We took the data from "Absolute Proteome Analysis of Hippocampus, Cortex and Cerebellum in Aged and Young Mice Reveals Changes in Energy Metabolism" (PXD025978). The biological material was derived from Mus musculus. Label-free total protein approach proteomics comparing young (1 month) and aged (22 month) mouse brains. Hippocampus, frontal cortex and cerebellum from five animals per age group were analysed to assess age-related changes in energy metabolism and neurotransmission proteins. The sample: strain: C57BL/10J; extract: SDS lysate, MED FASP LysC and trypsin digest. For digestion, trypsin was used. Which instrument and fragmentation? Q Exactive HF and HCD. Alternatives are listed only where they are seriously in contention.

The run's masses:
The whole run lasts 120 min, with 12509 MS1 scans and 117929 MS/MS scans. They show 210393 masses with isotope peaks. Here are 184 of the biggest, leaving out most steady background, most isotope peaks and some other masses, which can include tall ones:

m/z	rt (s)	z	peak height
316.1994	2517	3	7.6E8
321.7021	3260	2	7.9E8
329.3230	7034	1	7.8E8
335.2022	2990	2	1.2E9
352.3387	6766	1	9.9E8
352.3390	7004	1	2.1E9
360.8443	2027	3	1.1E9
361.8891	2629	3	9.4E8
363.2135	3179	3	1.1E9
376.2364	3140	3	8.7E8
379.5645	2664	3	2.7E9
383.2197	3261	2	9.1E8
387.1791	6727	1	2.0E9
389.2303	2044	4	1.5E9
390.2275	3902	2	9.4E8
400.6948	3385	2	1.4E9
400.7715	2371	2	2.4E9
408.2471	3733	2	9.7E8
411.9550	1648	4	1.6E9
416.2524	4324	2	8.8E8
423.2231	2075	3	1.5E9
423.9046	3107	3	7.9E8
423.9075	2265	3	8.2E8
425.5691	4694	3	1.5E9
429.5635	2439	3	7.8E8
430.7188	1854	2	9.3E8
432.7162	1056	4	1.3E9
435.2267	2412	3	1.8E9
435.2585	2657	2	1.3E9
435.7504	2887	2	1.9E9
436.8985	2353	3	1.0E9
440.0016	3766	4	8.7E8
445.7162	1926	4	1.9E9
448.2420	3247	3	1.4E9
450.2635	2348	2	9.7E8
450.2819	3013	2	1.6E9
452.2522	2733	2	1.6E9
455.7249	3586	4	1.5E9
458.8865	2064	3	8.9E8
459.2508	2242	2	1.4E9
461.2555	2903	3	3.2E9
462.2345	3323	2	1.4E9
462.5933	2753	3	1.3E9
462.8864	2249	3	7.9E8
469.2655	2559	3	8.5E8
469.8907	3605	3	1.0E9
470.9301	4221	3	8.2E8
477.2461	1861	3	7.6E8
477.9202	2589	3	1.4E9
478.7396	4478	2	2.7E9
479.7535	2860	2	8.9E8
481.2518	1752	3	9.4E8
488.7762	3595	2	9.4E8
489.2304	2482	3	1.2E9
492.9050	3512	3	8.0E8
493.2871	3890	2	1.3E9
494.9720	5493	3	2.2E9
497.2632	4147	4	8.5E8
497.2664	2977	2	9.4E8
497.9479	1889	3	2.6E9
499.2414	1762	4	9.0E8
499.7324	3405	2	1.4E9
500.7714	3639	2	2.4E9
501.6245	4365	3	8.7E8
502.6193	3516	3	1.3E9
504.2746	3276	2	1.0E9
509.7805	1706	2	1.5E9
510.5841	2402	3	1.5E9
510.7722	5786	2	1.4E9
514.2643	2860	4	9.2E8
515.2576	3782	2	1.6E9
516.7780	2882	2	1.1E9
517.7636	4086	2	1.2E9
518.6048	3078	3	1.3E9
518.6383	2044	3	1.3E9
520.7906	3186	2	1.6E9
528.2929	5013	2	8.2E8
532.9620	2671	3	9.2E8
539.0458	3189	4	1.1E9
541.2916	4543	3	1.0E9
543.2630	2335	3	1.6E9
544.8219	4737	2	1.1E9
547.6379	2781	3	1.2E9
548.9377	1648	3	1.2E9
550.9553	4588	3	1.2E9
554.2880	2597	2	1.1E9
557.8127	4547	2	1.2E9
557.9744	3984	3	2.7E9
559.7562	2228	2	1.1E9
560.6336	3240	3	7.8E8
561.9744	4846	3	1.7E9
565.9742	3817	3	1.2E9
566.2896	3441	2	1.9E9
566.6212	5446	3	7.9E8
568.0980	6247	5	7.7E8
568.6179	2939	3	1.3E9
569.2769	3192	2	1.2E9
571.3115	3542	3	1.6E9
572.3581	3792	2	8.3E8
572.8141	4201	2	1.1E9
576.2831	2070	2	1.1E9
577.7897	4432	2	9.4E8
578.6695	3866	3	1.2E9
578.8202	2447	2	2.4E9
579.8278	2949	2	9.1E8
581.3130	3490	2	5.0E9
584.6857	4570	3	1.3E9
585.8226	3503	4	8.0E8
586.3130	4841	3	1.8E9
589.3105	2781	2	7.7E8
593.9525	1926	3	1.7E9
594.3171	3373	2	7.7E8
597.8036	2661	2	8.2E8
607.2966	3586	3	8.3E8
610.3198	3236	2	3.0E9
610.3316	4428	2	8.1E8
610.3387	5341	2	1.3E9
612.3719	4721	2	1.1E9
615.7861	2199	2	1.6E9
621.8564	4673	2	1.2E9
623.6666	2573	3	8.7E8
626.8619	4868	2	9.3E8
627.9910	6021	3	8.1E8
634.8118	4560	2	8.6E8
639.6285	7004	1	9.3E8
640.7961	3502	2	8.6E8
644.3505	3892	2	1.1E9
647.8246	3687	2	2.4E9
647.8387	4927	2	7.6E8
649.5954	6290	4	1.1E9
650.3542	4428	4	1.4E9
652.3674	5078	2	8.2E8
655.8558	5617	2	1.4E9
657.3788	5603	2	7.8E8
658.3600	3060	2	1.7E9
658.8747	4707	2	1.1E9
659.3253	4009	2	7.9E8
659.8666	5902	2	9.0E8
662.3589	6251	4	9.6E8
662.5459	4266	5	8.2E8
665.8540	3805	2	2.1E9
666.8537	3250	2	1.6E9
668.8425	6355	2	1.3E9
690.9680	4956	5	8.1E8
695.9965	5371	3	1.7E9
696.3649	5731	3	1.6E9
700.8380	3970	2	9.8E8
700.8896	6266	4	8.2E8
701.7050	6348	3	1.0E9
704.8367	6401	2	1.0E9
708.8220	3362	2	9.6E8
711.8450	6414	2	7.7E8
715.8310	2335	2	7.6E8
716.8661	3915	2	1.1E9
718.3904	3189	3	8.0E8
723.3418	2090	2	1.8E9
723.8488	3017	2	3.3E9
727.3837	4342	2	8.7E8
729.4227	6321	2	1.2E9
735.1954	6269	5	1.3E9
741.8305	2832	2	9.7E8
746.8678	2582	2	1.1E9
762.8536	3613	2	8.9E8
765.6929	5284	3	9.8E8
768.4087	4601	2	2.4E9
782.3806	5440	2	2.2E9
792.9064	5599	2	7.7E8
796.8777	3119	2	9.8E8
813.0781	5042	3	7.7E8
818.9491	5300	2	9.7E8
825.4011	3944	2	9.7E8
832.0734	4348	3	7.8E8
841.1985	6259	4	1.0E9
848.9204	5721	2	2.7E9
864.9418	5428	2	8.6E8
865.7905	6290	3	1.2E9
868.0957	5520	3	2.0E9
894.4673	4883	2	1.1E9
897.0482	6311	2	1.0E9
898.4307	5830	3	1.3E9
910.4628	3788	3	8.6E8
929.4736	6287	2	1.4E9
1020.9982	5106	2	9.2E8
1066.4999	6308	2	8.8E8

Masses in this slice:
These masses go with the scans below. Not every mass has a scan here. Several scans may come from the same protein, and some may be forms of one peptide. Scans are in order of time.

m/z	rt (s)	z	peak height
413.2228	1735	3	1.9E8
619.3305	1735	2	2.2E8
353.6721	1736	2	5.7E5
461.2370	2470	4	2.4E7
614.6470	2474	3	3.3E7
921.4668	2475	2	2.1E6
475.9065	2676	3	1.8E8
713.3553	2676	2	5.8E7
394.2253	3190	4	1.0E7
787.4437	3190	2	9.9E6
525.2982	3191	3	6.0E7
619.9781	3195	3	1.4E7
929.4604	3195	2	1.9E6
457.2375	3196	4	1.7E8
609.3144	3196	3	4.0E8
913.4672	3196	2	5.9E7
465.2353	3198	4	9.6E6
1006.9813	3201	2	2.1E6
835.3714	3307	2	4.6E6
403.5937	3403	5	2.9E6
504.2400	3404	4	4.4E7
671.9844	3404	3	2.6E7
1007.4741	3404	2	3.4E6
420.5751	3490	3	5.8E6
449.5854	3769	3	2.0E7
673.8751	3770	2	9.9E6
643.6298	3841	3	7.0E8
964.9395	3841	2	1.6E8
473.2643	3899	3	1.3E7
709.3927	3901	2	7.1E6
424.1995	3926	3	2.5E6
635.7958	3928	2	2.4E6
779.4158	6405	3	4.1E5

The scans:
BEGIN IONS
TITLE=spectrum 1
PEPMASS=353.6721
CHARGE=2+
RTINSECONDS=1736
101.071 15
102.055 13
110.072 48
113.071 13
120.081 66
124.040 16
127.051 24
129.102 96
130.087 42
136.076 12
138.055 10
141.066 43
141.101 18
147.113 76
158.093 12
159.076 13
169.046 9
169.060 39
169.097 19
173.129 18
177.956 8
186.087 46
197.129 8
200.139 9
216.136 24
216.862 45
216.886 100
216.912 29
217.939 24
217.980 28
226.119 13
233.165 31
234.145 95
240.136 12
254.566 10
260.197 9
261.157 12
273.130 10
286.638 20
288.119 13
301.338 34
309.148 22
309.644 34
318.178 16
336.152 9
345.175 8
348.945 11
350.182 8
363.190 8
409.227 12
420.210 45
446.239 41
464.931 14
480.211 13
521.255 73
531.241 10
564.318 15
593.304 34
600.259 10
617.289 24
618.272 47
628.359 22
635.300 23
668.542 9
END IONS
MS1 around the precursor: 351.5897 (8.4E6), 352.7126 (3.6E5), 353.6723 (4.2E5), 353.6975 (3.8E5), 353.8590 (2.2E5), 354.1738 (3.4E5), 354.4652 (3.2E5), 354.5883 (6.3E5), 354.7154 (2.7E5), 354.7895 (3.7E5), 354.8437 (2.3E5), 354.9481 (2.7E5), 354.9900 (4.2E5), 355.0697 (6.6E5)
Top candidate: ANTGESK
Confidence: almost certain
Fragment matches: y1-H2O at 129.102; y2 at 234.145; y1 at 147.113; y5 at 521.255; y6-NH3 at 618.272; b2 at 186.087; y4 at 420.210; y1-NH3 at 130.087; b2-NH3 at 169.060; y6-NH3++ at 309.644; y2-H2O at 216.136; y6-H2O at 617.289; y6 at 635.300; y6-H2O++ at 309.148; imm E at 102.055; int(TGE) at 288.119; a2 at 158.093; y3 at 363.190; y3-H2O at 345.175

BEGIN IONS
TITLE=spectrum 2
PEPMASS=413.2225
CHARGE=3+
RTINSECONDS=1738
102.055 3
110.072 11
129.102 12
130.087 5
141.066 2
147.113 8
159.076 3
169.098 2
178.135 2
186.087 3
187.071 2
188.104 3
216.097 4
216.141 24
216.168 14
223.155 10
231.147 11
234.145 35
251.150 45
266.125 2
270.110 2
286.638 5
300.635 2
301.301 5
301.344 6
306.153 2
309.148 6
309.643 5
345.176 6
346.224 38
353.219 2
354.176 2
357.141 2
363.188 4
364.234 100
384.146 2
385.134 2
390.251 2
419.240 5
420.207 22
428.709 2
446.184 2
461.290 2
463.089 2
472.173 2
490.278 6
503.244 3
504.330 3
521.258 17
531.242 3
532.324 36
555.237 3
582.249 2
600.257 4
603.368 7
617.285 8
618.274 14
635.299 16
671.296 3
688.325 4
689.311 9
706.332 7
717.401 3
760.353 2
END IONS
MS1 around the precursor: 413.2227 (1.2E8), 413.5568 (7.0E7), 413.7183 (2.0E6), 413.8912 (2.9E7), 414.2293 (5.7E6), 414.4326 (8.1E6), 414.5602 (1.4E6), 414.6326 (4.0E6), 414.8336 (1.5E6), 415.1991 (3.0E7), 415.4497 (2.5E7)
Against scan 1, this peptide measures about 531.32 Da heavier. The two peak together, so the shorter may have broken off the longer in the ion source. The peaks in common include that scan's y1, y2, y3, y4, y5 and y6. Shifted by that mass: that scan's b2 to 717.401 (b7 here).
Top candidate: HLIPAANTGESK
Confidence: almost certain
Fragment matches: b3 at 364.234; b2 at 251.150; b3-H2O at 346.224; b5 at 532.324; y2 at 234.145; y4 at 420.207; y5 at 521.258; y6 at 635.299; y6-NH3 at 618.274; y1-H2O at 129.102; b4++ at 231.147; imm H at 110.072; a2 at 223.155; y7-NH3 at 689.311; y6-H2O at 617.285; y1 at 147.113; b6 at 603.368; y7 at 706.332; y3-H2O at 345.176; y6-H2O++ at 309.148; y6-NH3++ at 309.643; y1-NH3 at 130.087; y7-H2O at 688.325; int(NT) at 216.097; y3 at 363.188; a5 at 504.330; int(AN) at 186.087; y5-H2O at 503.244; int(NT-CO) at 188.104; b7 at 717.401; int(TG) at 159.076; imm E at 102.055; int(TG-H2O) at 141.066; int(PA) at 169.098; y8-NH3 at 760.353; b4 at 461.290; y9-H2O++ at 428.709; int(GE) at 187.071; int(IPAA) at 353.219; int(PAAN) at 354.176

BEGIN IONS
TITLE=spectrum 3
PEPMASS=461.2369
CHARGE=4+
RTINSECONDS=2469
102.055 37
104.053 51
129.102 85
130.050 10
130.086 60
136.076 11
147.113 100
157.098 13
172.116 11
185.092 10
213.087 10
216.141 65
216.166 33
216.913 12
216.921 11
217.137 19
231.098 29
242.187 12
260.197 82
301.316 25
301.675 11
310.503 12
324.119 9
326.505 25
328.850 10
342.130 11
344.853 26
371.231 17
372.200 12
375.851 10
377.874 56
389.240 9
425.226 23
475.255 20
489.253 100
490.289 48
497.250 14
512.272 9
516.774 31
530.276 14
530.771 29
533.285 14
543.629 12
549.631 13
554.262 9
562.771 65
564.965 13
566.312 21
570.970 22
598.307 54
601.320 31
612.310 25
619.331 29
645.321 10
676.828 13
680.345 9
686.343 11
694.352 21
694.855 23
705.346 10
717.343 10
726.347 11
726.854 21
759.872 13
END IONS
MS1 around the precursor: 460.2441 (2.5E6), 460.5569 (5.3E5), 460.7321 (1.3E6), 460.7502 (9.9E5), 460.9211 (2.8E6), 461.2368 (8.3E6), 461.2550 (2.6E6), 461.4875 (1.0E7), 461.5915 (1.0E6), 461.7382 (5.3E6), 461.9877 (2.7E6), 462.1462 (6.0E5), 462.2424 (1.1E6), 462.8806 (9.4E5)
Top candidate: MIREYRQM[+15.9949]VETELK
Confidence: almost certain
Fragment matches: y1 at 147.113; b7++ at 489.253; y1-H2O at 129.102; y2 at 260.197; b8++ at 562.771; y1-NH3 at 130.086; imm M at 104.053; y4 at 490.289; imm E at 102.055; y5-H2O at 601.320; y5 at 619.331; int(ET) at 231.098; b9++ at 612.310; b7+++ at 326.505; b6++ at 425.226; y13+++ at 570.970; a2 at 217.137; y3-H2O at 371.231; y8++ at 497.250; b4 at 530.276; b10++ at 676.828; y2-H2O at 242.187; imm Y at 136.076; int(ET-H2O) at 213.087; b8-NH3++ at 554.262; y3 at 389.240

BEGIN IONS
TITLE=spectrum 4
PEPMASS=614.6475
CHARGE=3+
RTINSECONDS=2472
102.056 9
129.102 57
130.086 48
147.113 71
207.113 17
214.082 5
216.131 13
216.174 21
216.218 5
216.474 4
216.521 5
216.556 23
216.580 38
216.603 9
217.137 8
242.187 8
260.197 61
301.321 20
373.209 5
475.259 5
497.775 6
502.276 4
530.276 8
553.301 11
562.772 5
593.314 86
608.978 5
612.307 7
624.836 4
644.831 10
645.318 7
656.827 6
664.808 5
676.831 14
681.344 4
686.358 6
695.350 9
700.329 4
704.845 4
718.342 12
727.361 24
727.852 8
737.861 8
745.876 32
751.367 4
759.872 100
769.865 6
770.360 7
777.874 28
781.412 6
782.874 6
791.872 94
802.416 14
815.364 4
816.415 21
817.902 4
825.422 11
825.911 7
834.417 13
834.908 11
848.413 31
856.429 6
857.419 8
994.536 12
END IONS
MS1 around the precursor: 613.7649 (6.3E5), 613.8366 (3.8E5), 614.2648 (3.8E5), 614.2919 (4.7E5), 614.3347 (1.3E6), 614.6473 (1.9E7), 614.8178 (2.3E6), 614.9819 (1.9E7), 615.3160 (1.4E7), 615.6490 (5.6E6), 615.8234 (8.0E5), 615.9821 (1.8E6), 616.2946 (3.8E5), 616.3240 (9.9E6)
The same neutral mass as scan 3, in a different charge state and at about the same time. The peaks in common include scan 3's b4, b8++, b9++, b10++, y1 and y2.
Top candidate: MIREYRQM[+15.9949]VETELK
Confidence: highly likely
Next best: M[+15.9949]IREYRQMVETELK (less likely)
The fragments leave the site open.
Fragment matches (best match): b12++ at 791.872; precursor-CH4SO+++ at 593.314; y1 at 147.113; y2 at 260.197; y1-H2O at 129.102; y1-NH3 at 130.086; b13++ at 848.413; b10++ at 676.831; b11-H2O++ at 718.342; imm E at 102.056; y2-H2O at 242.187; a2 at 217.137; b4 at 530.276; b9++ at 612.307; y10++ at 656.827; b12-H2O++ at 782.874; precursor-NH3+++ at 608.978; b8++ at 562.772; y10-CH4SO++ at 624.836

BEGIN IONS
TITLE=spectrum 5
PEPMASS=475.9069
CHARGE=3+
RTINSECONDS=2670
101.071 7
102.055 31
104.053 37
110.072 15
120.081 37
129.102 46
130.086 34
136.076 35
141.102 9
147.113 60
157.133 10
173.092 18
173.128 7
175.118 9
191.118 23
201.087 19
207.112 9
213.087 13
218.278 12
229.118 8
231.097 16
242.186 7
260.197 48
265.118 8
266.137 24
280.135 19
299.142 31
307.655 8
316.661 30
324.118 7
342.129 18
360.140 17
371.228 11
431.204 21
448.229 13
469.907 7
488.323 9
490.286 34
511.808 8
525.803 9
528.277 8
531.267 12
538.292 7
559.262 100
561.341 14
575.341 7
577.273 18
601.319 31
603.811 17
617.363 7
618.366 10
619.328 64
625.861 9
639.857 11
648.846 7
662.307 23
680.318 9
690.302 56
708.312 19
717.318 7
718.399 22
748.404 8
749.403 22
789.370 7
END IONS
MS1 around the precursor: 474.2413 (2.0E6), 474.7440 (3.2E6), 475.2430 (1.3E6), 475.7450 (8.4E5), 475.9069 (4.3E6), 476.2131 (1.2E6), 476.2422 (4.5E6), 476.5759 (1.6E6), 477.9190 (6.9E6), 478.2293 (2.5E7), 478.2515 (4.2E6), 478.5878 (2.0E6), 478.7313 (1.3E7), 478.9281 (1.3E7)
Relative to scan 3, this peptide measures about 416.22 Da lighter. The peaks in common include that scan's y1, y2, y4 and y5.
Top candidate: EYRQMVETELK
Confidence: almost certain
Fragment matches: b4-H2O at 559.262; y5 at 619.328; y1 at 147.113; b5-H2O at 690.302; y2 at 260.197; y1-H2O at 129.102; imm M at 104.053; imm Y at 136.076; y4 at 490.286; y1-NH3 at 130.086; y5-H2O at 601.319; a1 at 102.055; y6 at 718.399; b3-H2O at 431.204; b5 at 708.312; b4-H2O++ at 280.135; int(ETE-H2O) at 342.129; b4 at 577.273; int(ETE) at 360.140; int(ET) at 231.097; int(YRQ) at 448.229; int(ET-H2O) at 213.087; y3-H2O at 371.228; a5 at 680.318; int(VE) at 229.118; a2 at 265.118; imm Q at 101.071; y2-H2O at 242.186; b6-H2O at 789.370; precursor-H2O+++ at 469.907

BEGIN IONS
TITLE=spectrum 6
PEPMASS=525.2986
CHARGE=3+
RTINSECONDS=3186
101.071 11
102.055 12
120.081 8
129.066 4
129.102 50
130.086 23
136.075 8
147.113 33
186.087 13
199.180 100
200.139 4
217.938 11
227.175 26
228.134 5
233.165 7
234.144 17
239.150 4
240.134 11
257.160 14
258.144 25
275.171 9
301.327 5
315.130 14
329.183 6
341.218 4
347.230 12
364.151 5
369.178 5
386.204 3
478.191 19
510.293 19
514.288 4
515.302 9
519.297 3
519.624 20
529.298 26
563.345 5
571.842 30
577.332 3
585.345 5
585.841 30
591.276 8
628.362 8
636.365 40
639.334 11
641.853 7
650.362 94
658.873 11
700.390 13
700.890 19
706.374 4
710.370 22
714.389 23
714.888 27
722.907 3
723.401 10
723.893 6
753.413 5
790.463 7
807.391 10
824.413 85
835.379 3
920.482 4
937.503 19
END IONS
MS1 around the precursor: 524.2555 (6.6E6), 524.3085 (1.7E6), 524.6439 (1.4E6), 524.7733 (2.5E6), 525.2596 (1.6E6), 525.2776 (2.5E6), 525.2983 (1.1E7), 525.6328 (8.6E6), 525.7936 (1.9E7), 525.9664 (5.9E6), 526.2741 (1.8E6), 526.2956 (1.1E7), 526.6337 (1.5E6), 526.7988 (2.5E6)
Top candidate: RASWRIISSIEQK
Confidence: highly likely
Fragment matches: b11++ at 650.362; y1-H2O at 129.102; y1 at 147.113; b10++ at 585.841; b12++ iso1 at 714.888; b9++ at 529.298; y2-NH3 at 258.144; y1-NH3 at 130.086; b12++ at 714.389; precursor-NH3+++ at 519.624; y12-H2O++ iso1 at 700.890; y2-H2O at 257.160; y12-H2O++ at 700.390; imm E at 102.055; imm Q at 101.071; y2 at 275.171; b11-NH3++ at 641.853; b5++ at 329.183; b6-NH3 at 753.413; precursor-H2O+++ at 519.297; y3-H2O at 386.204; b10-NH3++ at 577.332
Another precursor seems to contribute: LLNAEYISK, charge 2, m/z 525.79; its peaks: b2 at 227.175; y2 at 234.144; b3 at 341.218; y3 at 347.230; y4 at 510.293; y5 at 639.334; y6 at 710.370; y7 at 824.413; y8 at 937.503

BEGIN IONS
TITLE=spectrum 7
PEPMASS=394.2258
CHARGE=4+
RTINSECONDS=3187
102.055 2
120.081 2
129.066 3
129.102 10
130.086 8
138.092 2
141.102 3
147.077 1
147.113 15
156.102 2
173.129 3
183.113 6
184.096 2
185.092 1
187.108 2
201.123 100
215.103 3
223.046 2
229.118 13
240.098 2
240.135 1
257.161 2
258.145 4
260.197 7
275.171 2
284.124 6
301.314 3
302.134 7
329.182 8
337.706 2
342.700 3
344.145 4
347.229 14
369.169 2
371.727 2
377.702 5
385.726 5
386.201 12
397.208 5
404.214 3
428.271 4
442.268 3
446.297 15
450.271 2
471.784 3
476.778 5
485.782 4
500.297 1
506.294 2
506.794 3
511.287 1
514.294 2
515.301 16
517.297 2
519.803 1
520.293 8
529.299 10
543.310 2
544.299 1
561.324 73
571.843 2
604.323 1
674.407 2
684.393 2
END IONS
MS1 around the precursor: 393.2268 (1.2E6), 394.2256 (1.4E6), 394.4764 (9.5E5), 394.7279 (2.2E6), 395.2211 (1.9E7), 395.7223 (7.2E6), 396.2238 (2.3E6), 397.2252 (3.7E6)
The same neutral mass as scan 6, in a different charge state and at about the same time. Recurring here: scan 6's b5++, b9++, y1 and y2.
Top candidate: RASWRIISSIEQK
Confidence: almost certain
Fragment matches: y1 at 147.113; y3-H2O at 386.201; y1-H2O at 129.102; b9++ at 529.299; b5++ at 329.182; b9-H2O++ at 520.293; y1-NH3 at 130.086; b8-H2O++ at 476.778; b6++ at 385.726; b8++ at 485.782; y2-NH3 at 258.145; y3 at 404.214; b7++ at 442.268; y2 at 275.171; y2-H2O at 257.161; imm E at 102.055; y4 at 517.297

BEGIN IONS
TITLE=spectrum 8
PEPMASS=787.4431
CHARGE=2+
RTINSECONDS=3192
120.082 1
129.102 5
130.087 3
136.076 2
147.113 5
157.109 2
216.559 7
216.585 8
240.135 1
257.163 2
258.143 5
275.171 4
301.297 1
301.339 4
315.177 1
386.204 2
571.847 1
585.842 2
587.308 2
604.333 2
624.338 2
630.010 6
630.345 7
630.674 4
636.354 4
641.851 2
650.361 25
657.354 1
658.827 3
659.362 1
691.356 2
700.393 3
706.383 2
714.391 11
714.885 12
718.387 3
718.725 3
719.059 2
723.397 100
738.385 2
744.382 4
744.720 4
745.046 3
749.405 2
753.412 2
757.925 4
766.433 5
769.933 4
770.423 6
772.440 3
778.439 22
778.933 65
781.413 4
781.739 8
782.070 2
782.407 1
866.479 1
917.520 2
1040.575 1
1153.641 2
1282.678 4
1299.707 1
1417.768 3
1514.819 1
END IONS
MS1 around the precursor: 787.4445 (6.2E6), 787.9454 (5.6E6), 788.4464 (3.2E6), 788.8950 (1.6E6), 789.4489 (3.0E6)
Same neutral mass as scan 6, in a different charge state and at about the same time. The peaks in common include scan 6's b10++, b11++, b12++, y1 and y2.
Top candidate: RASWRIISSIEQK
Confidence: almost certain
Fragment matches: precursor-NH3++ at 778.933; b11++ at 650.361; precursor-H2O++ at 778.439; b12++ at 714.391; y1 at 147.113; y1-H2O at 129.102; y2-NH3 at 258.143; b11-NH3 at 1282.678; y2 at 275.171; y12-H2O++ at 700.393; y1-NH3 at 130.087; y12 at 1417.768; y2-H2O at 257.163; y5-NH3 at 587.308; y6 at 691.356; y5 at 604.333; b11-NH3++ at 641.851; b10++ at 585.842; b10-NH3 at 1153.641; y3-H2O at 386.204; y8 at 917.520; b6-NH3 at 753.412; b5 at 657.354; b11 at 1299.707; b9-NH3 at 1040.575; b3 at 315.177

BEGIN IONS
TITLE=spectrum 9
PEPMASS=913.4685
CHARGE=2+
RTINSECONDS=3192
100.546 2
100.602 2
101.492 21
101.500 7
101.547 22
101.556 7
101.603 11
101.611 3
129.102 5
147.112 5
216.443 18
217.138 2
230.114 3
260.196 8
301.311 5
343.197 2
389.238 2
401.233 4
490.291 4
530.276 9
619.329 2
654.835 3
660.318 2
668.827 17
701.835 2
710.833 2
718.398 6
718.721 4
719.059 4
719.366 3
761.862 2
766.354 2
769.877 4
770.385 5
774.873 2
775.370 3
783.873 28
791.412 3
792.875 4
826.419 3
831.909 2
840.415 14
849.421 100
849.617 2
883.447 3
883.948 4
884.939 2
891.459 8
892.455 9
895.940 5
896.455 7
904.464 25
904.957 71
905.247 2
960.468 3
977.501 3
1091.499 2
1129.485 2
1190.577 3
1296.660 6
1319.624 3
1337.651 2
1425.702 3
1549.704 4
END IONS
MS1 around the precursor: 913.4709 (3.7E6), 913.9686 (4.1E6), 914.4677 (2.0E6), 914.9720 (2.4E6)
Compared with scan 3, the neutral mass is about 16.00 Da lighter. Shared peaks include scan 3's b4, y1, y2, y3, y4 and y5. Shifted by that mass, divided by the ion's charge: scan 3's b10++ to 668.827.
Top candidate: MIREYRQMVETELK
Confidence: almost certain
Fragment matches: precursor-NH3++ at 904.957; b12++ at 783.873; precursor-H2O++ at 904.464; b10++ at 668.827; b13++ at 840.415; b4 at 530.276; y2 at 260.196; y6 at 718.398; y10 at 1296.660; y1 at 147.112; y1-H2O at 129.102; b3 at 401.233; b12-NH3 at 1549.704; y4 at 490.291; b7 at 977.501; b10-NH3 at 1319.624; b9-NH3 at 1190.577; b12-H2O++ iso1 at 775.370; b7-NH3 at 960.468; y12++ at 791.412; y11 at 1425.702; a2 at 217.138; b10-NH3++ at 660.318; b11-NH3++ at 710.833; b13-NH3++ at 831.909; y5 at 619.329; b12-H2O++ at 774.873; y3 at 389.238

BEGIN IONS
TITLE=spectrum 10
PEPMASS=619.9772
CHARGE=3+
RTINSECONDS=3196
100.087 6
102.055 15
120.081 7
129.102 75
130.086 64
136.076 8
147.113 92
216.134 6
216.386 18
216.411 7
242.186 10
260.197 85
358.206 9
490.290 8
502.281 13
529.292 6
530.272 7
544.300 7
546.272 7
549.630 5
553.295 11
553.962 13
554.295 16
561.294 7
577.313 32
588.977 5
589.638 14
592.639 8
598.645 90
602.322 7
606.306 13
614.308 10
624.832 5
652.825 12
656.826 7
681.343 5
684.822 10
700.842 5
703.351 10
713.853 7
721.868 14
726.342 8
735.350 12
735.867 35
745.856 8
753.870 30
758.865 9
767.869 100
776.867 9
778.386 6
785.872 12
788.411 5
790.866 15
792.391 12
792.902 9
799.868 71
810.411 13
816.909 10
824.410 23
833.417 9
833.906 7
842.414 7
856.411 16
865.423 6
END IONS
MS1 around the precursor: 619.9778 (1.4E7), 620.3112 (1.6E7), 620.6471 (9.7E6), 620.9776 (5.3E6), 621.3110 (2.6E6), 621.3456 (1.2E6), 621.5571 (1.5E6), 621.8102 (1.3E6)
Compared with scan 4, this peptide measures about 15.99 Da heavier. Shared peaks include scan 4's y1, y2 and y10++. Moved by the same mass, divided by the ion's charge: scan 4's b4 to 546.272, b10++ to 684.822, b12++ to 799.868, b13++ to 856.411.
Top candidate: M[+15.9949]IREYRQM[+15.9949]VETELK
Confidence: highly likely
Fragment matches: y1 at 147.113; precursor-CH4SO+++ at 598.645; y2 at 260.197; y1-H2O at 129.102; b12++ at 799.868; y1-NH3 at 130.086; b13++ at 856.411; b12-H2O++ at 790.866; imm E at 102.055; b11++ at 735.350; y2-H2O at 242.186; precursor-NH3+++ at 614.308; b10++ at 684.822; imm Y at 136.076; y4 at 490.290; b11-H2O++ at 726.342; b4 at 546.272; y10++ at 656.826; b6 at 865.423; y10-CH4SO++ at 624.832

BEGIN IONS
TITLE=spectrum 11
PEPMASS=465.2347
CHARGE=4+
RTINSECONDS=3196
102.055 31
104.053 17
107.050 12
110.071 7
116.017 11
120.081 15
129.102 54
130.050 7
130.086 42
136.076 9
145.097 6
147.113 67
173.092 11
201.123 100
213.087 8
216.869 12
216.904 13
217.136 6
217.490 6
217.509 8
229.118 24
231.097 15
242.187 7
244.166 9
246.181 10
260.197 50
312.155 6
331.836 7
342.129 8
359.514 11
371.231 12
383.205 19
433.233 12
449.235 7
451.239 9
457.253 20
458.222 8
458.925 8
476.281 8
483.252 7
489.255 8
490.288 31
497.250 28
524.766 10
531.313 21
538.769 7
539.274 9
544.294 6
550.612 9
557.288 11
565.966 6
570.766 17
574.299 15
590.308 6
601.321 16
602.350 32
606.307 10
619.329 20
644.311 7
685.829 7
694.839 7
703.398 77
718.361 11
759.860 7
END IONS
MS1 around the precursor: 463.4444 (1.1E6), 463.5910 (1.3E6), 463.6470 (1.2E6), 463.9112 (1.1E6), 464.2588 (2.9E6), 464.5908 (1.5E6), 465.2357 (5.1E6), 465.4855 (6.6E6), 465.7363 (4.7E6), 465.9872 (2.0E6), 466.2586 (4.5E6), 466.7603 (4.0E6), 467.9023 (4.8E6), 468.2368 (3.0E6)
Same neutral mass as scan 10, at another charge and at about the same time. Shared peaks include that scan's y1, y2 and y4.
Top candidate: M[+15.9949]IREYRQM[+15.9949]VETELK
Confidence: highly likely
Fragment matches: y1 at 147.113; y1-H2O at 129.102; y2 at 260.197; y1-NH3 at 130.086; y4 at 490.288; imm E at 102.055; b7++ at 497.250; y5 at 619.329; imm M at 104.053; b8++ at 570.766; y5-H2O at 601.321; y3-H2O at 371.231; imm Y at 136.076; precursor-CH4SO++++ at 449.235; y2-H2O at 242.187; b7+++ at 331.836

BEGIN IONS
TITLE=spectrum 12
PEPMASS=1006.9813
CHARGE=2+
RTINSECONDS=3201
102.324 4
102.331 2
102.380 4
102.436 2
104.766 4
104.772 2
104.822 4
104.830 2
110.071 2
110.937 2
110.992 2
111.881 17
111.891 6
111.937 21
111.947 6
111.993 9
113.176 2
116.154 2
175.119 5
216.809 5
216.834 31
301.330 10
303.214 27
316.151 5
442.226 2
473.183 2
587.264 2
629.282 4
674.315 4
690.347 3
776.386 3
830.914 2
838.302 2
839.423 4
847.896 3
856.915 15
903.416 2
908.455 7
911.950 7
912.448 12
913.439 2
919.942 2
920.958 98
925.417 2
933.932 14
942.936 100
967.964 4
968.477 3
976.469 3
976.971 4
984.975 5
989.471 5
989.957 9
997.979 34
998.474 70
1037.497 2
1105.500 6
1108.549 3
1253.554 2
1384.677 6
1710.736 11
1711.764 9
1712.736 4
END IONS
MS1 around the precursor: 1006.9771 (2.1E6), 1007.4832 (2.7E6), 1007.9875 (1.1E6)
Top candidate: GDYHRYLAEFATGNDRK
Confidence: almost certain
Fragment matches: y15++ at 920.958; precursor-NH3++ at 998.474; precursor-H2O++ at 997.979; y2 at 303.214; b16++ at 933.932; y15-NH3++ at 912.448; b15 at 1710.736; y15-H2O++ at 911.950; y8 at 908.455; b9 at 1105.500; y12 at 1384.677; b5 at 629.282; y14++ at 839.423; y10 at 1108.549; b8 at 976.469; y6 at 690.347; b16-NH3++ at 925.417; y9 at 1037.497; y14-NH3++ at 830.914; b4 at 473.183; imm H at 110.071

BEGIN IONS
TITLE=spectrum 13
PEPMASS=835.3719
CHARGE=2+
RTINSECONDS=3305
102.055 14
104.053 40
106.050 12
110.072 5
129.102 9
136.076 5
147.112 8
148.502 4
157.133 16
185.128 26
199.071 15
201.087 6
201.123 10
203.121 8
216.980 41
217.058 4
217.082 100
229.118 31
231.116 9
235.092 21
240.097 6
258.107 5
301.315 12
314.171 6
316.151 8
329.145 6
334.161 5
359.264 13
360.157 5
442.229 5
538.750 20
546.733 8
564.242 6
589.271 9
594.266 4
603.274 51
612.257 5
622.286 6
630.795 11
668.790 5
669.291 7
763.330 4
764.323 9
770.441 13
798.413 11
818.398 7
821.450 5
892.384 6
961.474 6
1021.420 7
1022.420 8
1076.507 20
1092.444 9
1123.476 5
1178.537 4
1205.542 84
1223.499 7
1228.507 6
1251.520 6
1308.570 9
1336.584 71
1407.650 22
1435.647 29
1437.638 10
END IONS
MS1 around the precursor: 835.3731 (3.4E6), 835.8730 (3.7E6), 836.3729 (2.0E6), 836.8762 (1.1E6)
Top candidate: LAEQAERYDEMVES
Confidence: almost certain
Fragment matches: y2-H2O at 217.082; b10 at 1205.542; b11 at 1336.584; b10++ at 603.274; imm M at 104.053; int(VE) at 229.118; b12 at 1435.647; b2 at 185.128; a12 at 1407.650; y2 at 235.092; b9++ at 538.750; b9 at 1076.507; a2 at 157.133; imm E at 102.055; y1 at 106.050; b7 at 798.413; int(VE-CO) at 201.123; int(MV) at 231.116; int(MV-CO) at 203.121; y3-H2O at 316.151; b11++ iso1 at 669.291; int(AE) at 201.087; y10 at 1228.507; b8 at 961.474; int(EQ-H2O) at 240.097; int(AEQ) at 329.145; b3 at 314.171; int(ERYD) at 564.242; int(EQ) at 258.107; b11++ at 668.790; int(EMV) at 360.157; b4 at 442.229; imm Y at 136.076; y3 at 334.161; b10-H2O++ at 594.266

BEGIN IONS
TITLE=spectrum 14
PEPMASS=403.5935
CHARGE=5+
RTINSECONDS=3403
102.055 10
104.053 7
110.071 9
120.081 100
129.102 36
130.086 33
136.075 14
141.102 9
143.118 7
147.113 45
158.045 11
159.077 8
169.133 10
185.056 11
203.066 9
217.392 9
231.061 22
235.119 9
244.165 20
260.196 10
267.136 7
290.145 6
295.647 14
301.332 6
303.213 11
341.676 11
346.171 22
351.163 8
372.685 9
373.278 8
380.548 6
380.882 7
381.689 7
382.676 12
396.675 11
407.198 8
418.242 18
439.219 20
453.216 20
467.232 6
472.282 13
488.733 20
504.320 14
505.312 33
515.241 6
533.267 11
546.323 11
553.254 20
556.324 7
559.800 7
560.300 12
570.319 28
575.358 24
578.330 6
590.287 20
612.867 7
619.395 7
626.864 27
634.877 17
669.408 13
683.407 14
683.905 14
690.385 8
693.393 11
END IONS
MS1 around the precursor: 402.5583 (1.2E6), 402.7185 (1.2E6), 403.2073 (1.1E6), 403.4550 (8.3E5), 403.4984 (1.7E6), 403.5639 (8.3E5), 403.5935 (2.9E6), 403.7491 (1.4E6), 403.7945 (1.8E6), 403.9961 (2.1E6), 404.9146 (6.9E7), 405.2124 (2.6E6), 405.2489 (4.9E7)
Top candidate: GDYHRYLAEFATGN[+0.9840]DRK
Confidence: almost certain
Fragment matches: imm F at 120.081; y1 at 147.113; y1-H2O at 129.102; y1-NH3 at 130.086; int(N[+0.9840]D) at 231.061; y6++ at 346.171; b8++ at 488.733; y5 at 590.287; b9++ at 553.254; b7++ at 453.216; y3 at 418.242; imm Y at 136.075; y5++ at 295.647; y4 at 533.267; b6++ at 396.675; y2 at 303.213; imm E at 102.055; int(N[+0.9840]D-CO) at 203.066; imm H at 110.071; y7-H2O++ at 372.685; int(TG) at 159.077; y7++ at 381.689; y4++ at 267.136

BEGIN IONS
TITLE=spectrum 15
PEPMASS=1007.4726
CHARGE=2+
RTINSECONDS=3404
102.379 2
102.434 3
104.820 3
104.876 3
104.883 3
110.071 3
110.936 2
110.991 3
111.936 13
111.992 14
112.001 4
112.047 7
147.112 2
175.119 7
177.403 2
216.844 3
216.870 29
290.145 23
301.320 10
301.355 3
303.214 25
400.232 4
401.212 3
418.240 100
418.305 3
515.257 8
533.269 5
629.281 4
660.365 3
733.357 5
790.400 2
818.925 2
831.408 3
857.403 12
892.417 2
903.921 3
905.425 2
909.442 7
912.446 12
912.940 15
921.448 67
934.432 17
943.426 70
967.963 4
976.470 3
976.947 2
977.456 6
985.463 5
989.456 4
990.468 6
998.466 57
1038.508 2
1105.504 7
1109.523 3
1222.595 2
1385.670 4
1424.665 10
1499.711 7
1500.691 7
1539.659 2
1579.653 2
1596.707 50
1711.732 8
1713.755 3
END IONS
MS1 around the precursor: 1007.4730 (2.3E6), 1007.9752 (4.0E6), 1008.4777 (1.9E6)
Same neutral mass as scan 14, in a different charge state and at about the same time. Recurring here: that scan's y1, y2, y3 and y4.
Top candidate: GDYHRYLAEFATGN[+0.9840]DRK
Confidence: almost certain
Fragment matches: y3 at 418.240; y15++ at 921.448; precursor-H2O++ at 998.466; b14 at 1596.707; y2 at 303.214; y15-NH3++ at 912.940; y15-H2O++ at 912.446; b12 at 1424.665; b15 at 1711.732; y4-H2O at 515.257; y8 at 909.442; b9 at 1105.504; y4 at 533.269; b5 at 629.281; y3-H2O at 400.232; y12 at 1385.670; y3-NH3 at 401.212; b8 at 976.470; y10 at 1109.523; y14-NH3++ at 831.408; imm H at 110.071; y8-NH3 at 892.417; b7 at 905.425; y1 at 147.112; y11 at 1222.595

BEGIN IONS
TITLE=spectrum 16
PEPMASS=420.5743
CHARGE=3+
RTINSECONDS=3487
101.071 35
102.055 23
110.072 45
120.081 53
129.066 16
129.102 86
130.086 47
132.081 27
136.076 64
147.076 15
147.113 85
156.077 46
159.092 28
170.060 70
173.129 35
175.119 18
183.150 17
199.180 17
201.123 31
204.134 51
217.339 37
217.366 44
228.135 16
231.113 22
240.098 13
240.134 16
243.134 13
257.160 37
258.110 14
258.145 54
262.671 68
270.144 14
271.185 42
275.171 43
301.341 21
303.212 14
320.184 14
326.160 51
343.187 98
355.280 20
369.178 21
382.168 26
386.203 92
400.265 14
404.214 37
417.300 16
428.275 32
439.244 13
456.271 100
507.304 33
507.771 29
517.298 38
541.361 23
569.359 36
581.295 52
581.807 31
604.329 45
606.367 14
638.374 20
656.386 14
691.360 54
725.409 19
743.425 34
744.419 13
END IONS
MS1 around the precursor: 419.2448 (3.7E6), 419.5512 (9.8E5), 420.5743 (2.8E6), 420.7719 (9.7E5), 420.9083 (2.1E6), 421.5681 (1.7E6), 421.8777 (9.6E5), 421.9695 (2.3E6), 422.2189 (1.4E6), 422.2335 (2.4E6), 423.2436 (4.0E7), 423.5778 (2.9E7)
Against scan 8, the neutral mass is about 314.17 Da lighter. The peaks in common include that scan's y1, y2, y5 and y6. Moved by the same mass: that scan's b5 to 343.187 (b2 here).
Top candidate: WRIISSIEQK
Confidence: almost certain
Fragment matches: b3 at 456.271; b2 at 343.187; y3-H2O at 386.203; y1-H2O at 129.102; y1 at 147.113; y2-NH3 at 258.145; y6 at 691.360; b2-NH3 at 326.160; y1-NH3 at 130.086; y5 at 604.329; y2 at 275.171; y4 at 517.298; y2-H2O at 257.160; y3 at 404.214; b4 at 569.359; int(IS-CO) at 173.129; imm Q at 101.071; b6 at 743.425; a3 at 428.275; int(IS) at 201.123; imm W at 159.092; imm E at 102.055; a4 at 541.361; b5-H2O at 638.374; b6-H2O at 725.409; int(EQ) at 258.110; b5-NH3++ at 320.184; b5 at 656.386; int(EQ-H2O) at 240.098; int(IE) at 243.134; b3-NH3 at 439.244

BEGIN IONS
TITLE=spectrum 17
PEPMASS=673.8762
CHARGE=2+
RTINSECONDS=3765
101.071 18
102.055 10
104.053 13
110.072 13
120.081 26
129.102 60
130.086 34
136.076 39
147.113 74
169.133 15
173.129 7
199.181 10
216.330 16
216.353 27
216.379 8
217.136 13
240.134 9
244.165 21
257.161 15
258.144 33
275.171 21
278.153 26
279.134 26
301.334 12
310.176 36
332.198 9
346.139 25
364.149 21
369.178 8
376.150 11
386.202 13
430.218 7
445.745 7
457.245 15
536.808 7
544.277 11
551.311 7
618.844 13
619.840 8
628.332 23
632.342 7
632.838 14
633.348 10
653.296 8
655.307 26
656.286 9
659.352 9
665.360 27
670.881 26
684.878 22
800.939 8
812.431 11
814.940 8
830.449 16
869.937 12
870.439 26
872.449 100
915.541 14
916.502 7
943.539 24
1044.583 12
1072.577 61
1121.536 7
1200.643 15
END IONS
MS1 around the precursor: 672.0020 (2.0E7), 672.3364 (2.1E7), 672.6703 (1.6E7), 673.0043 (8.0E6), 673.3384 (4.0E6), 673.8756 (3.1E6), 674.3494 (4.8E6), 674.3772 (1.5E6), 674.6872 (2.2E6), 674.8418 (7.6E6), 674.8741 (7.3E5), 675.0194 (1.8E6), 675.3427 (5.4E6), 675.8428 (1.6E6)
Relative to scan 16, the neutral mass is about 87.04 Da heavier. Shared peaks include that scan's y1 and y2. Moved by the same mass: that scan's b2 to 430.218 (b3 here), b6 to 830.449 (b7 here).
Top candidate: SWRIISSIEQK
Confidence: almost certain
Fragment matches: y1 at 147.113; b9 at 1072.577; y1-H2O at 129.102; y1-NH3 at 130.086; y2-NH3 at 258.144; precursor-NH3++ at 665.360; b8 at 943.539; y2 at 275.171; imm Q at 101.071; b7 at 830.449; b10 at 1200.643; y2-H2O at 257.161; a8 at 915.541; y3-H2O at 386.202; a9 at 1044.583; b7-H2O at 812.431; imm E at 102.055; b3 at 430.218

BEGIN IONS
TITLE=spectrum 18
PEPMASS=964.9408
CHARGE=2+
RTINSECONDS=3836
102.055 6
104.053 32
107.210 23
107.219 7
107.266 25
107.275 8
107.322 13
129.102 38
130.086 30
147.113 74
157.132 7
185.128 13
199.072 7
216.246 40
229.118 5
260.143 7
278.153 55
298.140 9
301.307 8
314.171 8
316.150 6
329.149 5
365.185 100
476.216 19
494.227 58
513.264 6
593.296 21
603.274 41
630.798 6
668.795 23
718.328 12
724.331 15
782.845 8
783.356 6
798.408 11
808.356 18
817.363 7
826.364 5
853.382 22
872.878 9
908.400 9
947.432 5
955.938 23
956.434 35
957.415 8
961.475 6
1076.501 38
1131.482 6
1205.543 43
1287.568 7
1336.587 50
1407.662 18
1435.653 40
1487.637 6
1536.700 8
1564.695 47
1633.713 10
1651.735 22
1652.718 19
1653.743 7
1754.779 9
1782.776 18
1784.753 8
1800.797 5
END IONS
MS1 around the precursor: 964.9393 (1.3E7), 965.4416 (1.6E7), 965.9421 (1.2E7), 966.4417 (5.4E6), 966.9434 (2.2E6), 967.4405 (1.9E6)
Against scan 13, the neutral mass is about 259.14 Da heavier. Shared peaks include that scan's b7, b8, b9, b10, b10++, b11, b11++ and b12. Moved by the same mass: scan 13's y1 to 365.185 (y3 here), y2 to 494.227 (y4 here), y3 to 593.296 (y5 here), y10 to 1487.637 (y12 here).
Top candidate: LAEQAERYDEMVESMK
Confidence: almost certain
Fragment matches: y3 at 365.185; y1 at 147.113; y4 at 494.227; y2 at 278.153; b11 at 1336.587; b13 at 1564.695; b10 at 1205.543; b10++ at 603.274; b12 at 1435.653; b9 at 1076.501; y1-H2O at 129.102; precursor-NH3++ at 956.434; imm M at 104.053; y1-NH3 at 130.086; precursor-H2O++ at 955.938; b11++ at 668.795; y7 at 853.382; b14 at 1651.735; y5 at 593.296; y4-H2O at 476.216; b15 at 1782.776; a12 at 1407.662; y13++ at 808.356; y6 at 724.331; b2 at 185.128; b12++ at 718.328; b7 at 798.408; b14-H2O at 1633.713; y14++ at 872.878; int(VES-H2O) at 298.140; y15++ at 908.400; a15 at 1754.779; a13 at 1536.700; b3 at 314.171; b13++ at 782.845; y2-H2O at 260.143; a2 at 157.132; y10 at 1287.568; b14-H2O++ at 817.363; imm E at 102.055; b8 at 961.475; b5 at 513.264; y12 at 1487.637; int(VES) at 316.150; int(VE) at 229.118; b14++ at 826.364

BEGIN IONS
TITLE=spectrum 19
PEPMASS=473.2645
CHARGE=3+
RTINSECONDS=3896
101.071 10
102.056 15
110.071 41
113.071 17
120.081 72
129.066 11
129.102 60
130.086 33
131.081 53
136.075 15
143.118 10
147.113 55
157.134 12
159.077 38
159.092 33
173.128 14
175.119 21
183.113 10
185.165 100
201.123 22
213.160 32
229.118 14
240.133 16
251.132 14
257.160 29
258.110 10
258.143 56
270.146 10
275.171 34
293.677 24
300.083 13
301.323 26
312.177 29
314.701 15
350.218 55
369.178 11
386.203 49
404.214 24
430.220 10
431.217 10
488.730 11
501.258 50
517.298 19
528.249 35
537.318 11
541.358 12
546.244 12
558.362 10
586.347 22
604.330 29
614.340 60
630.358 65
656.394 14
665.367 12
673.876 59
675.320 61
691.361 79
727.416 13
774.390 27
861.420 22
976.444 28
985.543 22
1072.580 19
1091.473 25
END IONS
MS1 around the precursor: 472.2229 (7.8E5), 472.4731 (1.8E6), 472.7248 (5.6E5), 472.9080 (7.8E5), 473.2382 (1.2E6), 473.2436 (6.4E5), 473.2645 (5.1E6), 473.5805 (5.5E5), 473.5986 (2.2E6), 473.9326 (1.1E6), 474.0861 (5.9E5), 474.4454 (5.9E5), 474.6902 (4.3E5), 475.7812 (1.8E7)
Relative to scan 17, this peptide measures about 71.03 Da heavier. The peaks in common include scan 17's y1 and y2. Shifted by that mass: that scan's b3 to 501.258 (b4 here).
Top candidate: ASWRIISSIEQK
Confidence: almost certain
Fragment matches: y6 at 691.361; y10++ at 630.358; y1-H2O at 129.102; b5 at 614.340; y11++ at 673.876; y2-NH3 at 258.143; y1 at 147.113; a2 at 131.081; b4 at 501.258; y3-H2O at 386.203; b2 at 159.077; y2 at 275.171; y1-NH3 at 130.086; imm W at 159.092; y2-H2O at 257.160; y5 at 604.330; y3 at 404.214; int(IS) at 201.123; a5 at 586.347; y4 at 517.298; imm E at 102.056; int(IS-CO) at 173.128; b4++ at 251.132; y11-NH3++ at 665.367; y9++ at 537.318; int(IS-H2O) at 183.113; imm Q at 101.071; int(EQ) at 258.110; int(SWR) at 430.220

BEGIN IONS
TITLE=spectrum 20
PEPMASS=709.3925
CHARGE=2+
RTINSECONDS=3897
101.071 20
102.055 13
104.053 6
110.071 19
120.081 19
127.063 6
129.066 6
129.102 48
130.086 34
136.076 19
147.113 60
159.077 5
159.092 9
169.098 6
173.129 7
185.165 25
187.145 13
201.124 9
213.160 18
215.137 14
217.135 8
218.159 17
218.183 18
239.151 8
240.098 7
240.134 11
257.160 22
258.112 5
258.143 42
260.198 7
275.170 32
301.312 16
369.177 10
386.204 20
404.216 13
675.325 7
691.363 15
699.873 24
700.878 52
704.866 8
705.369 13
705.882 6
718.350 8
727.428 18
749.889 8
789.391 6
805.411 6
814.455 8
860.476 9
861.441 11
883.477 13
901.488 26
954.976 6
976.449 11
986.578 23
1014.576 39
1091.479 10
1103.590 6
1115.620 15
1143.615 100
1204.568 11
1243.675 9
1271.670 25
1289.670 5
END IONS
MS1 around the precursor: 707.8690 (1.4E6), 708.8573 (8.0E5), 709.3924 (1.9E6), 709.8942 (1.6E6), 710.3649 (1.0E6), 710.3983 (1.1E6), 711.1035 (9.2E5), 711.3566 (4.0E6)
Same neutral mass as scan 19, in a different charge state and at about the same time. Shared peaks include that scan's b2, y1, y2, y3 and y6.
Top candidate: ASWRIISSIEQK
Confidence: almost certain
Fragment matches: b10 at 1143.615; y1 at 147.113; precursor-NH3++ at 700.878; y1-H2O at 129.102; y2-NH3 at 258.143; b9 at 1014.576; y1-NH3 at 130.086; y2 at 275.170; b8 at 901.488; b11 at 1271.670; a9 at 986.578; y2-H2O at 257.160; imm Q at 101.071; y3-H2O at 386.204; b6 at 727.428; a10 at 1115.620; y6 at 691.363; imm E at 102.055; y3 at 404.216; b8-H2O at 883.477; a11 at 1243.675; imm W at 159.092; int(IS) at 201.124; b7 at 814.455; int(IS-CO) at 173.129; b2 at 159.077

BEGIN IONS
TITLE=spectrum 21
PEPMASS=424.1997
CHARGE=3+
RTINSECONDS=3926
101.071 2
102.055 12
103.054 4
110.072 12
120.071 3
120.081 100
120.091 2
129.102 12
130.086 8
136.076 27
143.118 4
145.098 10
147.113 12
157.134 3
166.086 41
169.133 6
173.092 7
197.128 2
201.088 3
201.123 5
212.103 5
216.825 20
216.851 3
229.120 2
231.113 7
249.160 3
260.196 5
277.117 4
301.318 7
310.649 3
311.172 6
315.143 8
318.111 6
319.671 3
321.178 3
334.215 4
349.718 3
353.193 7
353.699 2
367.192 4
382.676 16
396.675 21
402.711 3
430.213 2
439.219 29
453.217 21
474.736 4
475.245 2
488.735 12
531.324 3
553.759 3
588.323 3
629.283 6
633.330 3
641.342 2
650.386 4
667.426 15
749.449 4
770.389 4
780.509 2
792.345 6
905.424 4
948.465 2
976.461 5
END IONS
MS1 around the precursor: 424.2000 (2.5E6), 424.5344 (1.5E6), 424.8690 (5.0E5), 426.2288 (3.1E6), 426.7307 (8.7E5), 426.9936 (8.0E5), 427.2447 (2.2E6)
Against scan 12, the neutral mass is about 742.37 Da lighter. Shared peaks include that scan's b5 and b8. Moved by the same mass: scan 12's y8 to 166.086 (y1 here).
Top candidate: GDYHRYLAEF
Confidence: highly likely
Fragment matches: imm F at 120.081; y1 at 166.086; imm Y at 136.076; b6++ at 396.675; b7++ at 453.217; imm H at 110.072; b8++ at 488.735; imm E at 102.055; b5++ at 315.143; int(AE-CO) at 173.092; b5 at 629.283; b3-H2O at 318.111; b6 at 792.345; b8 at 976.461; y2-H2O at 277.117; b7 at 905.424; int(AE) at 201.088; a8 at 948.465

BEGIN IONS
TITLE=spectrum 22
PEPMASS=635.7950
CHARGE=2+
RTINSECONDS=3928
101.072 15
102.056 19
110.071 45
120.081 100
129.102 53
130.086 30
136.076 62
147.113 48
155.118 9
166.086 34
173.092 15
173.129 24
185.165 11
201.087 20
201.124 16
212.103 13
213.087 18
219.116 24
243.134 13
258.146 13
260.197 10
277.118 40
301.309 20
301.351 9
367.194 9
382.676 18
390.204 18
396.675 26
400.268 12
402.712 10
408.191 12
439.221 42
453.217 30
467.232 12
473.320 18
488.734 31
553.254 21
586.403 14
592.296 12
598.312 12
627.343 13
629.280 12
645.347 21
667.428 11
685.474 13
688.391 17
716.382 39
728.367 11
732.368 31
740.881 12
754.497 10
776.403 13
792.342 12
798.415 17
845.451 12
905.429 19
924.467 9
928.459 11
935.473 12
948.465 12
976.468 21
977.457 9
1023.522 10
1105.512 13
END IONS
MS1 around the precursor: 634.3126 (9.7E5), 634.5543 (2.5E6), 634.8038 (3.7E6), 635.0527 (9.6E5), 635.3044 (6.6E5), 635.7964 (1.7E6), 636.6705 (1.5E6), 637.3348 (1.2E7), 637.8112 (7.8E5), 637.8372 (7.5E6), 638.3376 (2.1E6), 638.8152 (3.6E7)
Same neutral mass as scan 21, in a different charge state and at about the same time. Shared peaks include scan 21's b5, b6, b6++, b7, b7++, b8, b8++ and y1.
Top candidate: GDYHRYLAEF
Confidence: almost certain
Fragment matches: imm F at 120.081; imm Y at 136.076; imm H at 110.071; y2-H2O at 277.118; y1 at 166.086; b8++ at 488.734; b7++ at 453.217; b6++ at 396.675; b8 at 976.468; b9++ at 553.254; b7 at 905.429; imm E at 102.056; y6 at 798.415; b9 at 1105.512; b6 at 792.342; y7 at 935.473; a8 at 948.465; b5 at 629.280

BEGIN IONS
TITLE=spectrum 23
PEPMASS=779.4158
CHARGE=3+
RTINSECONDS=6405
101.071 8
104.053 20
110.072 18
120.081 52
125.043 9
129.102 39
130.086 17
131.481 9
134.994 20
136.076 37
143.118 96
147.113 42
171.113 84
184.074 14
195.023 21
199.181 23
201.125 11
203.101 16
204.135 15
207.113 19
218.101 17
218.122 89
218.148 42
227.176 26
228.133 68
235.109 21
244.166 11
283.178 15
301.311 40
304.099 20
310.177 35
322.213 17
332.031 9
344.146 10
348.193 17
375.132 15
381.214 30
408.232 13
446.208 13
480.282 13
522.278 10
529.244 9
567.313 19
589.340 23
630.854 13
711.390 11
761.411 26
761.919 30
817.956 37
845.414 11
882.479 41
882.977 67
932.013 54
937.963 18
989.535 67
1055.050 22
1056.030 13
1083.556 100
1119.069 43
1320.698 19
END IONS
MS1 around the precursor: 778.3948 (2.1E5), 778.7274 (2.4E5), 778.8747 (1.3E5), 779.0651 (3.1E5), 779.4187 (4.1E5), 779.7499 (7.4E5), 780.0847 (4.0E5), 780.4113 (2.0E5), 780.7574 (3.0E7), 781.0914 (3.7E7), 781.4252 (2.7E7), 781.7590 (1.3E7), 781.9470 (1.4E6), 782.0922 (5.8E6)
Top candidate: VAGMDVELTVEERNLLSVAYK
Confidence: highly likely
Fragment matches: y19++ at 1083.556; a2 at 143.118; b2 at 171.113; b3 at 228.133; y15++ iso1 at 882.977; y17++ at 989.535; y16++ at 932.013; y20++ at 1119.069; y1 at 147.113; y15++ at 882.479; y1-H2O at 129.102; y14++ at 817.956; imm Y at 136.076; y2 at 310.177; y3 at 381.214; y13++ iso1 at 761.919; int(LL) at 227.176; y13++ at 761.411; int(LL-CO) at 199.181; y18++ at 1055.050; int(AY) at 235.109; int(GMD) at 304.099; imm M at 104.053; y5 at 567.313; int(AY-CO) at 207.113; y1-NH3 at 130.086; int(AGMD) at 375.132; y4 at 480.282; int(TV) at 201.125; int(DVE) at 344.146

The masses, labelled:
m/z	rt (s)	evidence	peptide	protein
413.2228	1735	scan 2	HLIPAANTGESK	Ywhae
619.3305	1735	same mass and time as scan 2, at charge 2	HLIPAANTGESK	Ywhae
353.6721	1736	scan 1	ANTGESK	Ywhae
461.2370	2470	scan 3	MIREYRQM[+15.9949]VETELK	Ywhae
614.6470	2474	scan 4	MIREYRQM[+15.9949]VETELK (site uncertain)	Ywhae
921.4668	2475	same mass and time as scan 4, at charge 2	MIREYRQM[+15.9949]VETELK (site uncertain)	Ywhae
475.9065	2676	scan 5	EYRQMVETELK	Ywhae
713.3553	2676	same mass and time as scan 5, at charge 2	EYRQMVETELK	Ywhae
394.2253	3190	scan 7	RASWRIISSIEQK	Ywhae
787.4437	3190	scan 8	RASWRIISSIEQK	Ywhae
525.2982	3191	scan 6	RASWRIISSIEQK	Ywhae
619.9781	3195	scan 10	M[+15.9949]IREYRQM[+15.9949]VETELK	Ywhae
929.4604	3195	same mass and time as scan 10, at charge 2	M[+15.9949]IREYRQM[+15.9949]VETELK	Ywhae
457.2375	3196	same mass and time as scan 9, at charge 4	MIREYRQMVETELK	Ywhae
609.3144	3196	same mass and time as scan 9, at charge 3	MIREYRQMVETELK	Ywhae
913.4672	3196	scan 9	MIREYRQMVETELK	Ywhae
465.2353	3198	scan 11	M[+15.9949]IREYRQM[+15.9949]VETELK	Ywhae
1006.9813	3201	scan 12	GDYHRYLAEFATGNDRK	Ywhae
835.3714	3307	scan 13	LAEQAERYDEMVES	Ywhae
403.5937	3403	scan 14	GDYHRYLAEFATGN[+0.9840]DRK	Ywhae
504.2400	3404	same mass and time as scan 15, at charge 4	GDYHRYLAEFATGN[+0.9840]DRK	Ywhae
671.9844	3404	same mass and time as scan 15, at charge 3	GDYHRYLAEFATGN[+0.9840]DRK	Ywhae
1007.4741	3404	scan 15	GDYHRYLAEFATGN[+0.9840]DRK	Ywhae
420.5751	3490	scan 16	WRIISSIEQK	Ywhae
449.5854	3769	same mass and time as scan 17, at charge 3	SWRIISSIEQK	Ywhae
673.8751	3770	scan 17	SWRIISSIEQK	Ywhae
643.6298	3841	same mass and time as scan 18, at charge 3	LAEQAERYDEMVESMK	Ywhae
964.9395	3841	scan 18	LAEQAERYDEMVESMK	Ywhae
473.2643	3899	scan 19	ASWRIISSIEQK	Ywhae
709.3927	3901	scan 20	ASWRIISSIEQK	Ywhae
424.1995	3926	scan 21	GDYHRYLAEF	Ywhae
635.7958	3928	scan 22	GDYHRYLAEF	Ywhae
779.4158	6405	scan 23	VAGMDVELTVEERNLLSVAYK	Ywhae

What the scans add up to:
- Scans 1, 2, 3, 4, 5, 6, 7, 8, 9, 10, 11, 12, 13, 14, 15, 16, 17, 18, 19, 20, 21, 22 and 23: 13 peptides of 14-3-3 protein epsilon (Ywhae, P62259). These scans cover residues 13-28, 30-50, 57-69, 81-94, 107-118 and 126-142 of its 255 residues.